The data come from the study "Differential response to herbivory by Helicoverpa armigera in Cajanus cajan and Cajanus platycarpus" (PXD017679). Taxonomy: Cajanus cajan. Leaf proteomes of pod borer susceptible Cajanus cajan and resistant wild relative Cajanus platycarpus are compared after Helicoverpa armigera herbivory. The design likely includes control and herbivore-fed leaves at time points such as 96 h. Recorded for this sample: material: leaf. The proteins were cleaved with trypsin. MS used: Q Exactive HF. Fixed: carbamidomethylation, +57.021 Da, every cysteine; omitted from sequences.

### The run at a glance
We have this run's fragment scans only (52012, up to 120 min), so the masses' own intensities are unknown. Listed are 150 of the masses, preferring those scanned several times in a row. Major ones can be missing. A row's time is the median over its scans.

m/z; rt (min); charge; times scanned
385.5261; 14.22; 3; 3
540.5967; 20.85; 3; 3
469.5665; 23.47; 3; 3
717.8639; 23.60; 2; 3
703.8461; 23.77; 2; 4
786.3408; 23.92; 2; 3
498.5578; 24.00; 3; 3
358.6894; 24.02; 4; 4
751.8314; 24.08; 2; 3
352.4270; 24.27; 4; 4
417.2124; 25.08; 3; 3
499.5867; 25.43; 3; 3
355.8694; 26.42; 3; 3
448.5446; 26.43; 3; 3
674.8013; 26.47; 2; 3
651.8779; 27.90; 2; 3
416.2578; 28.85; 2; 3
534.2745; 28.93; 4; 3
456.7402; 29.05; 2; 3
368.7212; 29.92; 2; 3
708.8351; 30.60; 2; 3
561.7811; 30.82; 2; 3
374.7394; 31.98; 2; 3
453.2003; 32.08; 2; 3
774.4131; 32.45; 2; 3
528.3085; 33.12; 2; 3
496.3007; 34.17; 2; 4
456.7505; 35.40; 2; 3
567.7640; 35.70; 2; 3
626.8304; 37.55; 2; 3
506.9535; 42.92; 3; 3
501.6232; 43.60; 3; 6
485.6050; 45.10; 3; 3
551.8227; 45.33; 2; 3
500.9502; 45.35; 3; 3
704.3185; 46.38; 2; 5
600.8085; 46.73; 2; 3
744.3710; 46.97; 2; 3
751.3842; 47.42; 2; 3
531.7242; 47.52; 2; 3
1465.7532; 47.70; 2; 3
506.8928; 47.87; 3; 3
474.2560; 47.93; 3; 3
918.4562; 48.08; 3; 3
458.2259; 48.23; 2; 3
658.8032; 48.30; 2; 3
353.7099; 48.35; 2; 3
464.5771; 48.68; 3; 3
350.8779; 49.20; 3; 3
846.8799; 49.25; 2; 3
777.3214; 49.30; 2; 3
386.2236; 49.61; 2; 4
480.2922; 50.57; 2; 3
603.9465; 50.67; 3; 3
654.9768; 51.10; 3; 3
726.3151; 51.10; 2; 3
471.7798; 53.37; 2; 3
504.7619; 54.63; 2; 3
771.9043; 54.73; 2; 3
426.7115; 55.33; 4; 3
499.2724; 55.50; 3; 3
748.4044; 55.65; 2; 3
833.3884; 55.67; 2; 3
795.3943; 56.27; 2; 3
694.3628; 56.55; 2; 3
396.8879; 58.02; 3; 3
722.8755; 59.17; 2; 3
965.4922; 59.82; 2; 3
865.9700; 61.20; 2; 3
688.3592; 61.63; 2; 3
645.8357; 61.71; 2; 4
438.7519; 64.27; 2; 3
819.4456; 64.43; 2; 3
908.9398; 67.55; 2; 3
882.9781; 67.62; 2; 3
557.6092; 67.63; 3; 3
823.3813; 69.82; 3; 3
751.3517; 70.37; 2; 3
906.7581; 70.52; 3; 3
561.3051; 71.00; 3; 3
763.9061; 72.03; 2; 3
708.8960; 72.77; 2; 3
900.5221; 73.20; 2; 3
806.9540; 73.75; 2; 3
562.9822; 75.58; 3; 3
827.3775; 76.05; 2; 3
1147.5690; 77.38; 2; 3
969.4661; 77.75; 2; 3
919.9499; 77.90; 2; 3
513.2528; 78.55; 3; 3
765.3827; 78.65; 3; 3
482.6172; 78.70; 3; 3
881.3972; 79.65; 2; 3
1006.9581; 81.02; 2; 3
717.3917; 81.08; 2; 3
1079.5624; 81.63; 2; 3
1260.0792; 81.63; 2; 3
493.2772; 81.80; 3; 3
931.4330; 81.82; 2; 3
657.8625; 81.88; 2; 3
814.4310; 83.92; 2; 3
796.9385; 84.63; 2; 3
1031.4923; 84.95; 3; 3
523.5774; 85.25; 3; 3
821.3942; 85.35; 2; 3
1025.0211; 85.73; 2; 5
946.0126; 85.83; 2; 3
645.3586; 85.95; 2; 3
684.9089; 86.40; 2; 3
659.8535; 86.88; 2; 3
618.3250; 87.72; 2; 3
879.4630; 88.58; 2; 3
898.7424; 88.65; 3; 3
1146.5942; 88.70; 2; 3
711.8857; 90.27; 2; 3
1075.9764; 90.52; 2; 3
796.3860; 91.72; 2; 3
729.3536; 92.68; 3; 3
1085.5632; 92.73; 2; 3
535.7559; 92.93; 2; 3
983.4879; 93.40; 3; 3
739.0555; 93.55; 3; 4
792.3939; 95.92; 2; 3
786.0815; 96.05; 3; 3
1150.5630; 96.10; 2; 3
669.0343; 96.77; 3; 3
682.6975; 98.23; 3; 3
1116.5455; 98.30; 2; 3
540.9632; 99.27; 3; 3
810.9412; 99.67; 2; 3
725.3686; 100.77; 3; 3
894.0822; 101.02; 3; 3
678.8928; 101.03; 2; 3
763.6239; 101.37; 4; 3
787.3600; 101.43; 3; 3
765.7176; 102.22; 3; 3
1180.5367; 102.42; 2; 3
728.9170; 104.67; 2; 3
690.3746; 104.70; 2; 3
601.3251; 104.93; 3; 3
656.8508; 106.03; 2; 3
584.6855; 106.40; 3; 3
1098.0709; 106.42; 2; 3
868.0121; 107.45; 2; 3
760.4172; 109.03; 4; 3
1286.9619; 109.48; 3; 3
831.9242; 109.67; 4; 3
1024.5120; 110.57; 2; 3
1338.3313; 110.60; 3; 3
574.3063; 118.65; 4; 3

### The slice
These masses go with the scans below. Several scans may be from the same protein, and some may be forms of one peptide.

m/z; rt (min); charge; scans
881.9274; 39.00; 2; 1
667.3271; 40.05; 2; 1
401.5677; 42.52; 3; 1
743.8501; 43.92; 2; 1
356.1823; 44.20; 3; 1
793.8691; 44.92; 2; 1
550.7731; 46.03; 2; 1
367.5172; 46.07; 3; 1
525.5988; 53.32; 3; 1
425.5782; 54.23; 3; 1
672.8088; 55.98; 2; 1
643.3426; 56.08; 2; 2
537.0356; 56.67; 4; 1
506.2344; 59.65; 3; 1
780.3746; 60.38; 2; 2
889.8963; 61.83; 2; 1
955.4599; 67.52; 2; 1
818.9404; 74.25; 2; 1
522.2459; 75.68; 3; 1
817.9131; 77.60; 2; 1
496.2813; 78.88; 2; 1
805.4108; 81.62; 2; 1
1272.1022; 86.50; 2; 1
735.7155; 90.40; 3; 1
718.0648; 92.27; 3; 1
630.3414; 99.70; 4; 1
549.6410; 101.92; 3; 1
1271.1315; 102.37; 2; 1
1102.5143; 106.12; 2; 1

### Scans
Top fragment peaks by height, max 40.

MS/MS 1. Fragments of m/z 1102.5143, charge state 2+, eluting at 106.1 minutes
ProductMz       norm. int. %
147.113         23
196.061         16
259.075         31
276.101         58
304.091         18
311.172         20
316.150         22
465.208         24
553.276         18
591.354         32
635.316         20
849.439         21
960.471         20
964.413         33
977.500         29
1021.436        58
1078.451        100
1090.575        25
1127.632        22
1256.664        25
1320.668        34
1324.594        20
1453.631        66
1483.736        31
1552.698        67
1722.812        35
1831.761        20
Top hit: unidentified
Part of the spectrum fits: SDLEM[Oxidation]QYETLQEELM[Oxidation]ALK (2+, m/z 1102.01): 147.11 y(1)+, 316.15 b(3)+, 591.35 y(5)+, 849.44 y(7)+, 977.50 y(8)+, 1090.58 y(9)+, 1320.67 y(11)+, 1483.74 y(12)+

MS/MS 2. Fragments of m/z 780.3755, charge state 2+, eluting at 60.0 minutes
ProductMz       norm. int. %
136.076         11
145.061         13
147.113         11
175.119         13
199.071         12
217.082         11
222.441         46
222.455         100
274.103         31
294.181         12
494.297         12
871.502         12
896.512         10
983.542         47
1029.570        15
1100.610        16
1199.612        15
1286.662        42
Top hit: SGESSESSTTLTVFK [confident]
Ion assignments: 983.54 y(9)+, 1286.66 y(12)+, 274.10 b(3)+, 1199.61 y(11)+, 145.06 b(2)+, 494.30 y(4)+, 199.07 internal ES-H2O, 294.18 y(2)+, 217.08 internal ES, 147.11 y(1)+, 896.51 y(8)+

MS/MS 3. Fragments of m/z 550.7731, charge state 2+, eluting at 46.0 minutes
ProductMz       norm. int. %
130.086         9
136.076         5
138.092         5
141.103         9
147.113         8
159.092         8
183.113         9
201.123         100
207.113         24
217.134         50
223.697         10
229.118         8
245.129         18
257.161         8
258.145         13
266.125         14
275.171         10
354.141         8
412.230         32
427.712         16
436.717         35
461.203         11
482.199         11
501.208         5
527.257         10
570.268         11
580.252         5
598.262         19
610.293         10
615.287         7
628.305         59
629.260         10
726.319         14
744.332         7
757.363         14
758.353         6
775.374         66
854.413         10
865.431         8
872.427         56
Top hit: DLPFTDHQK [confident]
Ion assignments: 201.12 a(2)+, 775.37 y(6)+, 628.31 y(5)+, 872.43 y(7)+, 217.13 internal PF-CO, 436.72 y(7)++, 412.23 y(3)+, 598.26 internal PFTDH, 245.13 internal PF, 427.71 y(7)-H2O++, 266.13 internal HQ, 757.36 y(6)-H2O+, 726.32 internal PFTDHQ, 258.15 y(2)-NH3+, 482.20 internal TDHQ, 461.20 internal PFTD, 610.29 y(5)-H2O+, 854.41 y(7)-H2O+, 527.26 y(4)+, 275.17 y(2)+, 130.09 y(1)-NH3+, 257.16 y(2)-H2O+, 229.12 b(2)+, 354.14 internal TDH, 147.11 y(1)+, 758.35 y(6)-NH3+, 501.21 internal FTDH

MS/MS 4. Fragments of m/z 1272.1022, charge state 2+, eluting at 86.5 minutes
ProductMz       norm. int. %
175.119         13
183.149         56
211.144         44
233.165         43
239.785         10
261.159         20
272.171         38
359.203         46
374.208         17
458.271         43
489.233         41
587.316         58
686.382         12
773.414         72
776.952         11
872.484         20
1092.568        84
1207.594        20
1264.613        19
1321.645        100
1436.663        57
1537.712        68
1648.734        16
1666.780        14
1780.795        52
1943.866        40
Top hit: LFEPIYDQTDGGDGYVSVEVSPR [confident]
Ion assignments: 1321.65 y(13)+, 1092.57 y(10)+, 773.41 y(7)+, 1537.71 y(15)+, 587.32 y(5)+, 1436.66 y(14)+, 183.15 internal PI-CO, 1780.80 y(17)+, 359.20 y(3)+, 211.14 internal PI, 458.27 y(4)+, 233.17 a(2)+, 489.23 internal PIYD, 1943.87 y(18)+, 272.17 y(2)+, 261.16 b(2)+, 872.48 y(8)+, 1207.59 y(11)+, 1264.61 y(12)+, 374.21 internal PIY, 1648.73 y(16)-NH3+, 175.12 y(1)+, 686.38 y(6)+

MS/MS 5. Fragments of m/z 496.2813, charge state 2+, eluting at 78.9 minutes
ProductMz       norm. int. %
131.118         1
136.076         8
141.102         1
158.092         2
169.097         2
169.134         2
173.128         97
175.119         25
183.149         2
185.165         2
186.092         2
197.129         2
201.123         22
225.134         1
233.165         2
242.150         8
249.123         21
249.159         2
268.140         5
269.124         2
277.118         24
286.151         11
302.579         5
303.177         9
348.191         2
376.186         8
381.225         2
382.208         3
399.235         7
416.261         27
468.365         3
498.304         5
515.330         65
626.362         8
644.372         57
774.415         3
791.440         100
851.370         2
Top hit: SLFEVLQR [confident]
Ion assignments: 791.44 y(6)+, 173.13 a(2)+, 515.33 y(4)+, 644.37 y(5)+, 416.26 y(3)+, 175.12 y(1)+, 277.12 internal FE, 201.12 b(2)+, 249.12 internal FE-CO, 286.15 y(2)-NH3+, 303.18 y(2)+, 626.36 y(5)-H2O+, 376.19 internal FEV, 242.15 internal LQ, 399.24 y(3)-NH3+, 498.30 y(4)-NH3+, 774.42 y(6)-NH3+, 348.19 b(3)+, 158.09 y(1)-NH3+

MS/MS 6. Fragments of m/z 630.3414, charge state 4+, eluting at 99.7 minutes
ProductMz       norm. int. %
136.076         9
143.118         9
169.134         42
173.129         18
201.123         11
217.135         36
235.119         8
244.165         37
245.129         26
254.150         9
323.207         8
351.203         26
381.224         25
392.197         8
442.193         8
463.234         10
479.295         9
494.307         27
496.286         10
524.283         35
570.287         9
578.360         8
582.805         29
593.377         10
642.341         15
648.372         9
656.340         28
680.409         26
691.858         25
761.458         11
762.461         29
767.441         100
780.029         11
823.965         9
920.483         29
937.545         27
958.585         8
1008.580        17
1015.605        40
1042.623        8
Top hit: GAPTDQKPGPVPFFAAGISSVLHPK [probable]
Ion assignments: 767.44 y(7)+, 244.17 y(2)+, 494.31 y(4)+, 937.55 y(9)+, 351.20 internal PGPV, 680.41 y(6)+, 381.22 y(3)+, 1008.58 y(10)+, 593.38 y(5)+, 463.23 internal PFFA, 496.29 y(10)-NH3++, 570.29 internal PTDQK, 254.15 internal GPV, 442.19 b(5)+, 392.20 internal PFF

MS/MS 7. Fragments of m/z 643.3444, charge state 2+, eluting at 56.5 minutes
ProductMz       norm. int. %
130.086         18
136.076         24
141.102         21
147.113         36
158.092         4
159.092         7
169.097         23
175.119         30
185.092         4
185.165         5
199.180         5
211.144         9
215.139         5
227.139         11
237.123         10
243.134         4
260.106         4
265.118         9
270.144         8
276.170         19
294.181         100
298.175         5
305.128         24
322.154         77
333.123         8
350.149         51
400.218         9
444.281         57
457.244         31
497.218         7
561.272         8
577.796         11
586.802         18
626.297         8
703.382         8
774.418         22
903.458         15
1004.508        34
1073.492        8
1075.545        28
Top hit: IPATEACVPSIK [confident]
Ion assignments: 444.28 y(4)+, 147.11 y(1)+, 1004.51 y(9)+, 1075.55 y(10)+, 774.42 y(7)+, 586.80 y(11)++, 130.09 y(1)-NH3+, 903.46 y(8)+, 577.80 y(11)-H2O++, 211.14 b(2)+, 703.38 y(6)+, 270.14 internal PAT, 298.18 internal PSI

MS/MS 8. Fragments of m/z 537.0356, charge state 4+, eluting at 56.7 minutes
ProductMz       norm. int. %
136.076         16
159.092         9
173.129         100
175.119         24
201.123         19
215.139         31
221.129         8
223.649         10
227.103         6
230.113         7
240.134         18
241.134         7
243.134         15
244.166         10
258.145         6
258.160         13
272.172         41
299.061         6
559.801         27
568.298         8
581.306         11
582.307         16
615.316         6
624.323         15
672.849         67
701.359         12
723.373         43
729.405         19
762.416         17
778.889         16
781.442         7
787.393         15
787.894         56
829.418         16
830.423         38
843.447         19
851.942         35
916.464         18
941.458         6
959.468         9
Top hit: TVIEKETPEAERPETFLR [confident]
Ion assignments: 173.13 a(2)+, 672.85 y(11)++, 787.89 y(13)++, 723.37 y(12)++, 851.94 y(14)++, 215.14 internal IE-CO, 559.80 y(9)++, 175.12 y(1)+, 201.12 b(2)+, 240.13 internal EK-H2O, 916.46 y(15)++, 762.42 y(6)+, 778.89 y(13)-H2O++, 243.13 internal IE, 624.32 y(10)++, 568.30 y(14)+++, 615.32 y(10)-H2O++, 258.15 internal EK, 227.10 internal PE

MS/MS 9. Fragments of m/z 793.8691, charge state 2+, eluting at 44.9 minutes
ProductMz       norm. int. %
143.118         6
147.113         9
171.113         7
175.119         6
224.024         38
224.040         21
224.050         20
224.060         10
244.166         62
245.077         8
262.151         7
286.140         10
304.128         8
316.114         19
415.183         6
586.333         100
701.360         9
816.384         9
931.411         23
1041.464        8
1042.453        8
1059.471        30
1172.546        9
Top hit: VADEIQDDDPNISR [confident]
Ion assignments: 586.33 y(5)+, 1059.47 y(9)+, 931.41 y(8)+, 316.11 internal ADE, 286.14 b(3)+, 1172.55 y(10)+, 816.38 y(7)+, 701.36 y(6)+, 1042.45 y(9)-NH3+, 1041.46 y(9)-H2O+, 245.08 internal DE, 262.15 y(2)+, 171.11 b(2)+, 175.12 y(1)+, 143.12 a(2)+, 415.18 b(4)+

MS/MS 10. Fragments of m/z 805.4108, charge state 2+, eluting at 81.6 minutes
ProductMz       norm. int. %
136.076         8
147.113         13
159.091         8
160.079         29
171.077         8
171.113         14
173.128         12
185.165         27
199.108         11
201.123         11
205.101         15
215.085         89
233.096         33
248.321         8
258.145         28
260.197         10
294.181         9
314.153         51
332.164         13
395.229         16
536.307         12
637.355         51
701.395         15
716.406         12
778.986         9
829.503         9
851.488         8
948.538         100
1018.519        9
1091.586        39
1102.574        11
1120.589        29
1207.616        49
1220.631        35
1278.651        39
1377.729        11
Top hit: MTVASGDPTLTFELK [confident]
Ion assignments: 948.54 y(8)+, 215.09 b(2)-H2O+, 314.15 b(3)-H2O+, 637.36 y(5)+, 1207.62 y(11)+, 1278.65 y(12)+, 233.10 b(2)+, 1120.59 y(10)+, 258.15 internal VAS, 205.10 a(2)+, 171.11 internal VA, 332.16 b(3)+, 147.11 y(1)+, 536.31 y(4)+, 173.13 internal TV-CO, 1377.73 y(13)+, 1102.57 y(10)-H2O+, 199.11 internal PT, 201.12 internal TV, 260.20 y(2)+, 851.49 y(7)+

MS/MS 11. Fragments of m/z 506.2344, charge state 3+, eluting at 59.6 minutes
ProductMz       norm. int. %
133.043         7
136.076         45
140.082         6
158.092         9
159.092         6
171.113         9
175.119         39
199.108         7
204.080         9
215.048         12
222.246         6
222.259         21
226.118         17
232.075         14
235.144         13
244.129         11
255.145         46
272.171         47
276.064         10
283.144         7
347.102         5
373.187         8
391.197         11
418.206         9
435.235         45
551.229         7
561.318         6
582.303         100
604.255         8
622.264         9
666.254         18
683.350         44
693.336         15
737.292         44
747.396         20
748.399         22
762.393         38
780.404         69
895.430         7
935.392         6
Top hit: ACDKFDPTFYPR [confident]
Ion assignments: 582.30 y(4)+, 780.40 y(6)+, 272.17 y(2)+, 255.15 y(2)-NH3+, 136.08 immonium Y, 435.24 y(3)+, 737.29 b(6)+, 683.35 y(5)+, 175.12 y(1)+, 762.39 y(6)-H2O+, 232.08 b(2)+, 244.13 internal DK, 391.20 internal DKF, 276.06 internal CD, 171.11 internal PT-CO, 622.26 b(5)+, 204.08 a(2)+, 418.21 y(3)-NH3+, 158.09 y(1)-NH3+, 604.26 b(5)-H2O+, 283.14 y(4)-NH3++, 199.11 internal PT, 133.04 immonium C(cam), 895.43 y(7)+, 551.23 internal CDKF, 935.39 b(8)+, 347.10 b(3)+

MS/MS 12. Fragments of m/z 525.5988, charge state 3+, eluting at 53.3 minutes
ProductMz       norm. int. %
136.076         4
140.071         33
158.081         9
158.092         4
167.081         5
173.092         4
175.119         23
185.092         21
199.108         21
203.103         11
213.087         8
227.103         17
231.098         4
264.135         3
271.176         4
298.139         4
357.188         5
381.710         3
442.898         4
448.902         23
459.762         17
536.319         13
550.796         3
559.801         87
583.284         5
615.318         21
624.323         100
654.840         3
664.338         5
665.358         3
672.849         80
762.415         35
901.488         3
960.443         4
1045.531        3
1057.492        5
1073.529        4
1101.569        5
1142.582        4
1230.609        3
Compared with scan 8, the neutral mass is about 570.34 Da lighter. The peaks in common include that scan's y(1)+, y(6)+, y(9)++, y(10)++ and y(11)++.
Top hit: ETPEAERPETFLR [confident]
Ion assignments: 624.32 y(10)++, 559.80 y(9)++, 672.85 y(11)++, 762.42 y(6)+, 175.12 y(1)+, 448.90 y(11)+++, 199.11 internal TP, 615.32 y(10)-H2O++, 227.10 internal PE, 459.76 y(7)++, 536.32 y(4)+, 203.10 a(2)+, 213.09 b(2)-H2O+, 664.34 y(11)-NH3++, 1101.57 y(9)-NH3+, 583.28 internal PEAER, 357.19 internal AER, 298.14 internal PEA, 158.09 y(1)-NH3+, 231.10 b(2)+, 271.18 y(2)-NH3+, 665.36 y(5)+, 1230.61 y(10)-NH3+, 381.71 y(6)++, 901.49 y(7)-NH3+, 550.80 y(9)-H2O++

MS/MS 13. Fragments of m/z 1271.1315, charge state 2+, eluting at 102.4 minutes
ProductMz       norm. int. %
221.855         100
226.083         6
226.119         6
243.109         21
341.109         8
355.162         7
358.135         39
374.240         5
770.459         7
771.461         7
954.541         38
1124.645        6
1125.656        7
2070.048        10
Top hit: NQDIPQEYTYYGIPSPWLQVK selected as M+2 [probable]
Ion assignments: 358.14 b(3)+, 954.54 y(8)+, 243.11 b(2)+, 341.11 b(3)-NH3+, 1125.66 y(10)+ isotope, 771.46 y(6)+ isotope, 770.46 y(6)+, 355.16 internal PQE, 226.08 b(2)-NH3+, 1124.65 y(10)+, 226.12 internal PQ, 374.24 y(3)+

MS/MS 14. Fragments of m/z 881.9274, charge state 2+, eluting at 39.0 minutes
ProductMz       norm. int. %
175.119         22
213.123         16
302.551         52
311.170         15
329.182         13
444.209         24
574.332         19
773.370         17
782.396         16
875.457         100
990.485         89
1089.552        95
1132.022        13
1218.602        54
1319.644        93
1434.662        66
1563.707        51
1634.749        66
Top hit: KAEDTEVDTAEQSAIR [confident]
Ion assignments: 875.46 y(8)+, 1089.55 y(10)+, 1319.64 y(12)+, 990.49 y(9)+, 1434.66 y(13)+, 1634.75 y(15)+, 1218.60 y(11)+, 1563.71 y(14)+, 444.21 b(4)+, 175.12 y(1)+, 574.33 y(5)+, 773.37 b(7)+, 311.17 b(3)-H2O+, 329.18 b(3)+

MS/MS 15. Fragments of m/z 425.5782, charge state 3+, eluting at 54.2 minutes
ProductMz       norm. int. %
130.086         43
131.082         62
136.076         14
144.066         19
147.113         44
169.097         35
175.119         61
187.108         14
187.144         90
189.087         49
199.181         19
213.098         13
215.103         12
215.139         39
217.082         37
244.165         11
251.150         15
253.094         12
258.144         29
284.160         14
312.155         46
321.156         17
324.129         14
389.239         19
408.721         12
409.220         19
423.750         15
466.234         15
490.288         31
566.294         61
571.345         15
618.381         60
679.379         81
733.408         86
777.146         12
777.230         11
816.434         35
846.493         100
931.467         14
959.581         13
Top hit: VDTLIDKTLEK [confident]
Ion assignments: 846.49 y(7)+, 733.41 y(6)+, 618.38 y(5)+, 147.11 y(1)+, 130.09 y(1)-NH3+, 490.29 y(4)+, 258.14 y(2)-H2O+, 389.24 y(3)+, 423.75 y(7)++, 187.11 a(2)+, 959.58 y(8)+, 215.10 b(2)+

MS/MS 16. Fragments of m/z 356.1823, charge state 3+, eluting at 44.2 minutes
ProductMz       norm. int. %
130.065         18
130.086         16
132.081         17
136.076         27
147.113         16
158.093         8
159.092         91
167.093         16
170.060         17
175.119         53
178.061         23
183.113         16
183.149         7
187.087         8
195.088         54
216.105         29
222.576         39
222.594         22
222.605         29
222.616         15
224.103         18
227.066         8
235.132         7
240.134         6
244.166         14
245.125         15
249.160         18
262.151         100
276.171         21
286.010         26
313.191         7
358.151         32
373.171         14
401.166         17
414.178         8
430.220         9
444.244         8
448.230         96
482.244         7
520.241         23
Top hit: FKEDVWSR [confident]
Ion assignments: 262.15 y(2)+, 448.23 y(3)+, 159.09 immonium W, 175.12 y(1)+, 216.11 y(3)-NH3++, 520.24 b(4)+, 276.17 b(2)+, 245.13 y(2)-NH3+, 373.17 internal KED, 430.22 y(3)-H2O+, 158.09 y(1)-NH3+

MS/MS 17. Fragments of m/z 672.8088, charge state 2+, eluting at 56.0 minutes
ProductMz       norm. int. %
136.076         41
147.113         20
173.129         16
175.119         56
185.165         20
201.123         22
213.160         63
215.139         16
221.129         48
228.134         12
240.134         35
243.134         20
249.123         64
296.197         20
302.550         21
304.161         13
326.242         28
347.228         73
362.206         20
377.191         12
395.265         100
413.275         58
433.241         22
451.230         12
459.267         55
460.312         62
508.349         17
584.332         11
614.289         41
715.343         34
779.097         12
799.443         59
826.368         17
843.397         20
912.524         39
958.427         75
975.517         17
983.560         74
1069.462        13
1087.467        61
Top hit: GSLEDQTYFER [confident]
Ion assignments: 958.43 y(7)+, 1087.47 y(8)+, 175.12 y(1)+, 136.08 immonium Y, 614.29 y(4)+, 240.13 b(3)-H2O+, 715.34 y(5)+, 843.40 y(6)+, 826.37 y(6)-NH3+, 304.16 y(2)+, 1069.46 y(8)-H2O+, 451.23 y(3)+

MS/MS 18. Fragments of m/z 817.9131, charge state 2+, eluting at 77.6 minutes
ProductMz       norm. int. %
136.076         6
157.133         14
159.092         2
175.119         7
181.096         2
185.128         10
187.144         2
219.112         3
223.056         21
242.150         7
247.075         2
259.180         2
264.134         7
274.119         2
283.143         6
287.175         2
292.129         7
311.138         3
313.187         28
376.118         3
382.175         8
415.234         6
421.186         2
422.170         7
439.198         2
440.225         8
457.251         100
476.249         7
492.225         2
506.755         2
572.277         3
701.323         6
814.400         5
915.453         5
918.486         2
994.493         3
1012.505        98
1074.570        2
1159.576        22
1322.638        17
Top hit: ALQYFPTIEDPNAR [confident]
Ion assignments: 457.25 y(4)+, 1012.51 y(9)+, 313.19 b(3)+, 1159.58 y(10)+, 1322.64 y(11)+, 157.13 a(2)+, 185.13 b(2)+, 440.23 y(4)-NH3+, 292.13 internal QY, 175.12 y(1)+, 264.13 internal QY-CO, 476.25 b(4)+, 242.15 internal LQ, 136.08 immonium Y, 701.32 y(6)+, 283.14 internal YF-CO, 915.45 y(8)+, 814.40 y(7)+, 311.14 internal YF, 572.28 y(5)+, 994.49 y(9)-H2O+, 439.20 internal QYF, 506.76 y(9)++

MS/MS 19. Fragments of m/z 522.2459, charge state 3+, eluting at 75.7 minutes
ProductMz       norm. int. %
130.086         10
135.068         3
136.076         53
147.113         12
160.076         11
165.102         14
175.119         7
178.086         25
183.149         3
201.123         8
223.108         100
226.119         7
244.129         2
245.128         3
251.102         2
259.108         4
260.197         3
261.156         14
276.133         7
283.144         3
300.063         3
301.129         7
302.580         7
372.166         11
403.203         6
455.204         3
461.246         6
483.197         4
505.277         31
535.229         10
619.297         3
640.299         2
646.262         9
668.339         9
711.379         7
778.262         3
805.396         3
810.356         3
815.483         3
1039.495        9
Top hit: SYFQSFHYPFNK [confident]
Ion assignments: 223.11 a(2)+, 136.08 immonium Y, 505.28 y(4)+, 261.16 y(2)+, 147.11 y(1)+, 372.17 internal SFH, 130.09 y(1)-NH3+, 535.23 internal SFHY, 1039.50 y(8)+, 668.34 y(5)+, 276.13 internal FQ, 301.13 internal HY, 403.20 y(6)++, 245.13 internal PF, 805.40 y(6)+, 251.10 b(2)+, 244.13 y(2)-NH3+

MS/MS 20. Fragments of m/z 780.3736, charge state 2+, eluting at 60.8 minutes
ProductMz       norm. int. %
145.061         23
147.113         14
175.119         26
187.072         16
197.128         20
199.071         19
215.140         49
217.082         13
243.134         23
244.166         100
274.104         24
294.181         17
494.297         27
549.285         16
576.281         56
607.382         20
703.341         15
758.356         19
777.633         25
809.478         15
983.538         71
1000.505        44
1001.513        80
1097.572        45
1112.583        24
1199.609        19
The same precursor as scan 2. Shared peaks include that scan's b(2)+, b(3)+, y(1)+, y(2)+, y(4)+, y(9)+ and y(11)+.
Top hit: SGESSESSTTLTVFK [confident]
Ion assignments: 983.54 y(9)+, 494.30 y(4)+, 274.10 b(3)+, 1112.58 y(10)+, 145.06 b(2)+, 607.38 y(5)+, 1199.61 y(11)+, 294.18 y(2)+, 809.48 y(7)+, 147.11 y(1)+

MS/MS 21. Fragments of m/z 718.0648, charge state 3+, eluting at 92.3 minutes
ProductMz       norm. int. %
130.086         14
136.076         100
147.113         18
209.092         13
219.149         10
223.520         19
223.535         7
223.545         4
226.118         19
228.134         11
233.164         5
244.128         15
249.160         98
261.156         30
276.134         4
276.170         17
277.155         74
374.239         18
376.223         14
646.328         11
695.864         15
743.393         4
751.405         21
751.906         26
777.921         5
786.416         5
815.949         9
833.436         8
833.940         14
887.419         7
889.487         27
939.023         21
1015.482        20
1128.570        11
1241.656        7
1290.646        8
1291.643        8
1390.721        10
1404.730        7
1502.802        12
Top hit: YLVFKPDREELFQILNK [confident]
Ion assignments: 136.08 immonium Y, 249.16 a(2)+, 277.16 b(2)+, 261.16 y(2)+, 751.91 y(12)++ isotope, 751.41 y(12)++, 374.24 y(3)+, 147.11 y(1)+, 276.17 internal FK, 244.13 y(2)-NH3+, 376.22 b(3)+, 833.94 b(13)++ isotope, 130.09 y(1)-NH3+, 228.13 internal LN, 833.44 b(13)++, 276.13 internal FQ

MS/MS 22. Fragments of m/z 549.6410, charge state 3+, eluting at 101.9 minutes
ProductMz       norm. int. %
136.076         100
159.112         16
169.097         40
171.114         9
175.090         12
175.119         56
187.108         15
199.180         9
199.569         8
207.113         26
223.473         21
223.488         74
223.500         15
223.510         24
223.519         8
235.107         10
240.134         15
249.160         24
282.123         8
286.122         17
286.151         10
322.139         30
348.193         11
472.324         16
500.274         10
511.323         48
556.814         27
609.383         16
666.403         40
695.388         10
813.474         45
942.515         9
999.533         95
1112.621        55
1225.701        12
Top hit: VSAYILGEFGHLLAR selected as M+1 [confident]
Ion assignments: 136.08 immonium Y, 999.53 y(9)+, 175.12 y(1)+, 1112.62 y(10)+, 813.47 y(7)+, 169.10 b(2)-H2O+, 666.40 y(6)+, 322.14 internal SAY, 556.81 y(10)++, 207.11 internal AY-CO, 159.11 a(2)+, 472.32 y(4)+, 609.38 y(5)+, 187.11 b(2)+, 240.13 b(3)-H2O+, 1225.70 y(11)+, 348.19 internal AYI, 500.27 y(9)++, 235.11 internal AY, 942.52 y(8)+, 171.11 internal LG

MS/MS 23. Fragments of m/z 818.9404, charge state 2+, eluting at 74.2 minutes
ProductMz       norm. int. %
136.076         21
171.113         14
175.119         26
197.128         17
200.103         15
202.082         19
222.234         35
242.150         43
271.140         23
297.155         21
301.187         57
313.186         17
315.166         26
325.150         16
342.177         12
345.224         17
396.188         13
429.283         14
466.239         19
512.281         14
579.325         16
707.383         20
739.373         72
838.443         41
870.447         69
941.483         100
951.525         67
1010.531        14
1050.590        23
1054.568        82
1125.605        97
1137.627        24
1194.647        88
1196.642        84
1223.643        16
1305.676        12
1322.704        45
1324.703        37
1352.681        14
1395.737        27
Top hit: AAVAQAALAYQLYQR [confident]
Ion assignments: 941.48 y(7)+, 1125.61 y(9)+, 1196.64 y(10)+, 1054.57 y(8)+, 870.45 y(6)+, 242.15 b(3)+, 1324.70 y(11)+, 1395.74 y(12)+, 175.12 y(1)+, 271.14 internal AQA, 136.08 immonium Y, 707.38 y(5)+, 466.24 y(3)+, 313.19 b(4)+, 579.33 y(4)+, 200.10 internal AQ, 512.28 b(6)+, 171.11 internal AV, 342.18 internal AQAA

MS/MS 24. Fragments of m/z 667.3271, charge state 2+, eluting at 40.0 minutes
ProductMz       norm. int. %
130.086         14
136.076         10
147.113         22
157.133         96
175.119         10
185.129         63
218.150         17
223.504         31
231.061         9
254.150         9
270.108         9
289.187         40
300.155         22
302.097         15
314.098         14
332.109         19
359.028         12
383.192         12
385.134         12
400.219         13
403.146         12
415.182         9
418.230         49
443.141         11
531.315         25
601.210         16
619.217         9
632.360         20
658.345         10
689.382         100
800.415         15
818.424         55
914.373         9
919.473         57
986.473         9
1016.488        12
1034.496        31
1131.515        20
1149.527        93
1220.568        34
Top hit: LADDTEGTIEAAK [confident]
Ion assignments: 689.38 y(7)+, 157.13 a(2)+, 1149.53 y(11)+, 185.13 b(2)+, 919.47 y(9)+, 818.42 y(8)+, 418.23 y(4)+, 289.19 y(3)+, 1220.57 y(12)+, 1034.50 y(10)+, 531.32 y(5)+, 147.11 y(1)+, 300.16 b(3)+, 632.36 y(6)+, 1131.52 y(11)-H2O+, 332.11 internal DDT, 218.15 y(2)+, 800.42 y(8)-H2O+, 302.10 internal ADD, 314.10 internal DDT-H2O, 130.09 y(1)-NH3+, 400.22 y(4)-H2O+, 1016.49 y(10)-H2O+, 403.15 internal ADDT, 415.18 b(4)+, 231.06 internal DD

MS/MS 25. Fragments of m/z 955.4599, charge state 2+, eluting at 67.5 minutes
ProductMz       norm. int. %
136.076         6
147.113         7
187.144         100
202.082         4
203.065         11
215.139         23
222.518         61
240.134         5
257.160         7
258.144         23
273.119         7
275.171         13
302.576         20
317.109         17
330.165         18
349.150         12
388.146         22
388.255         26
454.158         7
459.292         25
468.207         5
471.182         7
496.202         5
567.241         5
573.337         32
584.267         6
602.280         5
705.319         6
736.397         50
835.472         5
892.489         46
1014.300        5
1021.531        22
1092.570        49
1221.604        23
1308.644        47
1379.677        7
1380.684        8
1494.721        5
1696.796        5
Top hit: TIDSNASEAEGVYNALQK [confident]
Ion assignments: 187.14 a(2)+, 736.40 y(6)+, 1092.57 y(10)+, 1308.64 y(12)+, 892.49 y(8)+, 573.34 y(5)+, 388.26 y(3)+, 459.29 y(4)+, 215.14 b(2)+, 1221.60 y(11)+, 258.14 y(2)-NH3+, 388.15 internal DSNA, 1021.53 y(9)+, 330.17 b(3)+, 317.11 internal DSN, 275.17 y(2)+, 349.15 internal YNA, 203.07 internal DS, 1380.68 y(13)+ isotope, 1379.68 y(13)+, 147.11 y(1)+, 257.16 y(2)-H2O+, 273.12 internal SNA, 136.08 immonium Y, 584.27 b(6)-H2O+, 602.28 b(6)+, 835.47 y(7)+, 202.08 internal SN

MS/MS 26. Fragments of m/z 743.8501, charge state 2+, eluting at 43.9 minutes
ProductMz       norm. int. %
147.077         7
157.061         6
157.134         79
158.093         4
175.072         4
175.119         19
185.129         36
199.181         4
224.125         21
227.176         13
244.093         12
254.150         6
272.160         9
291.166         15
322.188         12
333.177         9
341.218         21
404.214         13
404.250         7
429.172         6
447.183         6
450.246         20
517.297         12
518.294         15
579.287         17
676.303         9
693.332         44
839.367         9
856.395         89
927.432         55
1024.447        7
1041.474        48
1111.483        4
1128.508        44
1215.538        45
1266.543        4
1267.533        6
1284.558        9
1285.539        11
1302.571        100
Top hit: AISSSNAYNEQFR [confident]
Ion assignments: 1302.57 y(11)+, 856.40 y(6)+, 157.13 a(2)+, 927.43 y(7)+, 1041.47 y(8)+, 1215.54 y(10)+, 693.33 y(5)+, 1128.51 y(9)+, 185.13 b(2)+, 450.25 y(3)+, 175.12 y(1)+, 579.29 y(4)+, 322.19 y(2)+, 244.09 internal NE, 1285.54 y(11)-NH3+, 272.16 b(3)+, 1284.56 y(11)-H2O+, 676.30 y(5)-NH3+, 839.37 y(6)-NH3+, 1024.45 y(8)-NH3+, 147.08 internal SS-CO, 157.06 internal SS-H2O, 254.15 b(3)-H2O+, 1111.48 y(9)-NH3+, 175.07 internal SS, 158.09 y(1)-NH3+

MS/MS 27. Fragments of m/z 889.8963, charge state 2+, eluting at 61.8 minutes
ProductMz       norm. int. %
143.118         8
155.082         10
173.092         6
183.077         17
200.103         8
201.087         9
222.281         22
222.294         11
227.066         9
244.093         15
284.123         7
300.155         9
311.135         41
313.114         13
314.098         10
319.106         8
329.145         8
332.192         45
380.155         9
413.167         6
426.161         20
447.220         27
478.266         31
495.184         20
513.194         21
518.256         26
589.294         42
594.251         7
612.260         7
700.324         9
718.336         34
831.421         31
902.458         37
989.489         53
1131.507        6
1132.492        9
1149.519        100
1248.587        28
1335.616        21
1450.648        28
Top hit: EAQDSVCSALEAADGGAK [confident]
Ion assignments: 1149.52 y(12)+, 989.49 y(11)+, 332.19 y(4)+, 589.29 y(7)+, 311.14 b(3)-H2O+, 902.46 y(10)+, 718.34 y(8)+, 831.42 y(9)+, 1450.65 y(15)+, 1248.59 y(13)+, 447.22 y(5)+, 518.26 y(6)+, 513.19 b(5)-H2O+, 1335.62 y(14)+, 426.16 b(4)-H2O+, 183.08 b(2)-H2O+, 244.09 internal QD, 700.32 y(8)-H2O+, 1132.49 y(12)-NH3+, 201.09 b(2)+, 200.10 internal AQ, 329.15 b(3)+, 319.11 internal CSA, 612.26 b(6)-H2O+, 1131.51 y(12)-H2O+, 173.09 a(2)+

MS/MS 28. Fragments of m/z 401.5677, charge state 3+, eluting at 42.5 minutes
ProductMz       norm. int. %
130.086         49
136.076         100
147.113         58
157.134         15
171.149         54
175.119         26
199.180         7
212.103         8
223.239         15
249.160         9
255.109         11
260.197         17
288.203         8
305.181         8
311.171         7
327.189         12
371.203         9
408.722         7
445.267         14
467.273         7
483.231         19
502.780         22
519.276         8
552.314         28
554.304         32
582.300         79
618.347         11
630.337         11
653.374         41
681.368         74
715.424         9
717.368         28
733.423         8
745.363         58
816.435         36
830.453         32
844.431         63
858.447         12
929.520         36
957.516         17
Top hit: VVDRPNVYIK [confident]
Ion assignments: 136.08 immonium Y, 681.37 b(6)+, 147.11 y(1)+, 171.15 a(2)+, 130.09 y(1)-NH3+, 653.37 a(6)+, 552.31 y(9)++, 502.78 y(8)++, 483.23 internal DRPN, 260.20 y(2)+, 445.27 y(7)++, 371.20 internal VDR, 733.42 y(6)+, 311.17 internal PNV, 467.27 internal RPNV

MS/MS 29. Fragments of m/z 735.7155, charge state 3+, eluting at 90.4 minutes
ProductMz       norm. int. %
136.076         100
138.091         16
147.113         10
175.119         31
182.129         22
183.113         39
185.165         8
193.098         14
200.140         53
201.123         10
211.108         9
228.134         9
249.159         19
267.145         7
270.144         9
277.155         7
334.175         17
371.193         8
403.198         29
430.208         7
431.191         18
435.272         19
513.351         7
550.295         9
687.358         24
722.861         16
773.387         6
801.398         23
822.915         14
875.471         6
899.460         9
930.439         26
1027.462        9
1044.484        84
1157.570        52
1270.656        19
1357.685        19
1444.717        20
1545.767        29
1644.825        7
Top hit: QVGYIVTSSLLNENHDFLR [confident]
Ion assignments: 136.08 immonium Y, 1044.48 y(8)+, 200.14 a(2)+, 1157.57 y(9)+, 183.11 internal VT-H2O, 175.12 y(1)+, 1545.77 y(13)+, 930.44 y(7)+, 687.36 y(5)+, 801.40 y(6)+, 1444.72 y(12)+, 1357.69 y(11)+, 1270.66 y(10)+, 249.16 internal YI-CO, 435.27 y(3)+, 431.19 b(4)-NH3+, 334.18 internal GYI, 722.86 y(12)++, 822.92 y(14)++, 201.12 internal VT, 228.13 b(2)+, 211.11 b(2)-NH3+, 1027.46 y(8)-NH3+, 550.30 y(4)+, 277.16 internal YI, 1644.83 y(14)+, 267.15 b(3)-H2O+, 430.21 b(4)-H2O+, 773.39 y(13)++

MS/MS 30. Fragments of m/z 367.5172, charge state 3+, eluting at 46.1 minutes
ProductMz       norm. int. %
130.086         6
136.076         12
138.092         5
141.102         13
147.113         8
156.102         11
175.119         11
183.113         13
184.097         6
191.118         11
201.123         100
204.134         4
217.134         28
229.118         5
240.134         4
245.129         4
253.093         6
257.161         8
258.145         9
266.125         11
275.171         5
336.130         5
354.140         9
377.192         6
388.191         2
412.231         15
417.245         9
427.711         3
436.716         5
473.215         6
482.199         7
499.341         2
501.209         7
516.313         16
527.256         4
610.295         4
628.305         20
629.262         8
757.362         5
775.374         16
The same neutral mass as scan 3, in a different charge state and at about the same time. Recurring here: that scan's b(2)+, y(1)+, y(2)+, y(3)+, y(4)+, y(5)+, y(6)+ and y(7)++.
Top hit: DLPFTDHQK [confident]
Ion assignments: 201.12 a(2)+, 217.13 internal PF-CO, 628.31 y(5)+, 775.37 y(6)+, 412.23 y(3)+, 266.13 internal HQ, 354.14 internal TDH, 258.15 y(2)-NH3+, 147.11 y(1)+, 257.16 y(2)-H2O+, 501.21 internal FTDH, 482.20 internal TDHQ, 130.09 y(1)-NH3+, 253.09 internal DH, 138.09 y(2)++, 436.72 y(7)++, 757.36 y(6)-H2O+, 336.13 internal TDH-H2O, 275.17 y(2)+, 229.12 b(2)+, 245.13 internal PF, 610.30 y(5)-H2O+, 527.26 y(4)+, 427.71 y(7)-H2O++, 388.19 y(6)++

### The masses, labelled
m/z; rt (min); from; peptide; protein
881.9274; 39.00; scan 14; KAEDTEVDTAEQSAIR; AP-2 complex subunit alpha (A0A151RV94)
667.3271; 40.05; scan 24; LADDTEGTIEAAK; Transaldolase (A0A151TDE1)
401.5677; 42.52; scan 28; VVDRPNVYIK; Transaldolase (A0A151TDE1)
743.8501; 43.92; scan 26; AISSSNAYNEQFR; Transaldolase (A0A151TDE1)
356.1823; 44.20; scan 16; FKEDVWSR; coproporphyrinogen oxidase (A0A151S007)
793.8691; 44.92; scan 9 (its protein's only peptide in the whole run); VADEIQDDDPNISR; Callose synthase 9 (A0A151RX61) (rests on one peptide)
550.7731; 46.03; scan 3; DLPFTDHQK; coproporphyrinogen oxidase (A0A151S007)
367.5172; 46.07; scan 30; DLPFTDHQK; coproporphyrinogen oxidase (A0A151S007)
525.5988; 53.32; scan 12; ETPEAERPETFLR; coproporphyrinogen oxidase (A0A151S007)
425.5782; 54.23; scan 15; VDTLIDKTLEK; Transaldolase (A0A151TDE1)
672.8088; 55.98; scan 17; GSLEDQTYFER; mannosyl-glycoprotein endo-beta-N-acetylglucosaminidase (A0A151RQZ8)
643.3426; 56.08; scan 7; IPATEACVPSIK; Transaldolase (A0A151TDE1)
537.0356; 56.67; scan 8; TVIEKETPEAERPETFLR; coproporphyrinogen oxidase (A0A151S007)
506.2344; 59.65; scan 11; ACDKFDPTFYPR; coproporphyrinogen oxidase (A0A151S007)
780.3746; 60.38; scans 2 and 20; SGESSESSTTLTVFK; Cyanobacterial aminoacyl-tRNA synthetase CAAD domain-containing protein (A0A151SH71)
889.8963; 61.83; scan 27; EAQDSVCSALEAADGGAK; coproporphyrinogen oxidase (A0A151S007)
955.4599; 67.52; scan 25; TIDSNASEAEGVYNALQK; Transaldolase (A0A151TDE1)
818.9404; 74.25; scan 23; AAVAQAALAYQLYQR; Transaldolase (A0A151TDE1)
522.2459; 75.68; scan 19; SYFQSFHYPFNK; mannosyl-glycoprotein endo-beta-N-acetylglucosaminidase (A0A151RQZ8)
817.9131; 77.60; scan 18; ALQYFPTIEDPNAR; AP-2 complex subunit alpha (A0A151RV94)
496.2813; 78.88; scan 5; SLFEVLQR; AP-2 complex subunit alpha (A0A151RV94)
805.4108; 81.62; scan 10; MTVASGDPTLTFELK; AP-2 complex subunit alpha (A0A151RV94)
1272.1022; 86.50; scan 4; LFEPIYDQTDGGDGYVSVEVSPR; Transaldolase (A0A151TDE1)
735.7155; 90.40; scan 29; QVGYIVTSSLLNENHDFLR; AP-2 complex subunit alpha (A0A151RV94)
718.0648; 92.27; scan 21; YLVFKPDREELFQILNK; Cyanobacterial aminoacyl-tRNA synthetase CAAD domain-containing protein (A0A151SH71)
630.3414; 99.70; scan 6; GAPTDQKPGPVPFFAAGISSVLHPK; coproporphyrinogen oxidase (A0A151S007)
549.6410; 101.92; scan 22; VSAYILGEFGHLLAR selected as M+1; AP-2 complex subunit alpha (A0A151RV94)
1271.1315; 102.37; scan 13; NQDIPQEYTYYGIPSPWLQVK selected as M+2; AP-2 complex subunit alpha (A0A151RV94)
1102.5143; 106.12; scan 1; unknown; -

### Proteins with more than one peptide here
- Scans 2, 20 and 21: 2 peptides of Cyanobacterial aminoacyl-tRNA synthetase CAAD domain-containing protein (KK1_000361, A0A151SH71). These scans cover residues 46-60 and 121-137 of its 144 residues.
- Scans 3, 6, 8, 11, 12, 16, 27 and 30: 7 peptides of coproporphyrinogen oxidase (KK1_030192, A0A151S007). These scans cover residues 153-170, 191-216, 257-281, 338-349 and 409-417 of its 487 residues.
- Scans 4, 7, 15, 23, 24, 25, 26 and 28: 8 peptides of Transaldolase (KK1_019689, A0A151TDE1). These scans cover residues 122-134, 161-196, 201-222, 275-285, 298-312 and 379-396 of its 439 residues.
- Scans 5, 10, 13, 14, 18, 22 and 29: 7 peptides of AP-2 complex subunit alpha (KK1_031930, A0A151RV94). These scans cover residues 88-106, 235-255, 259-272, 274-281, 490-504, 606-621 and 959-973 of its 1020 residues.
- Scans 17 and 19: 2 peptides of mannosyl-glycoprotein endo-beta-N-acetylglucosaminidase (KK1_033548, A0A151RQZ8). These scans cover residues 40-51 and 413-423 of its 682 residues.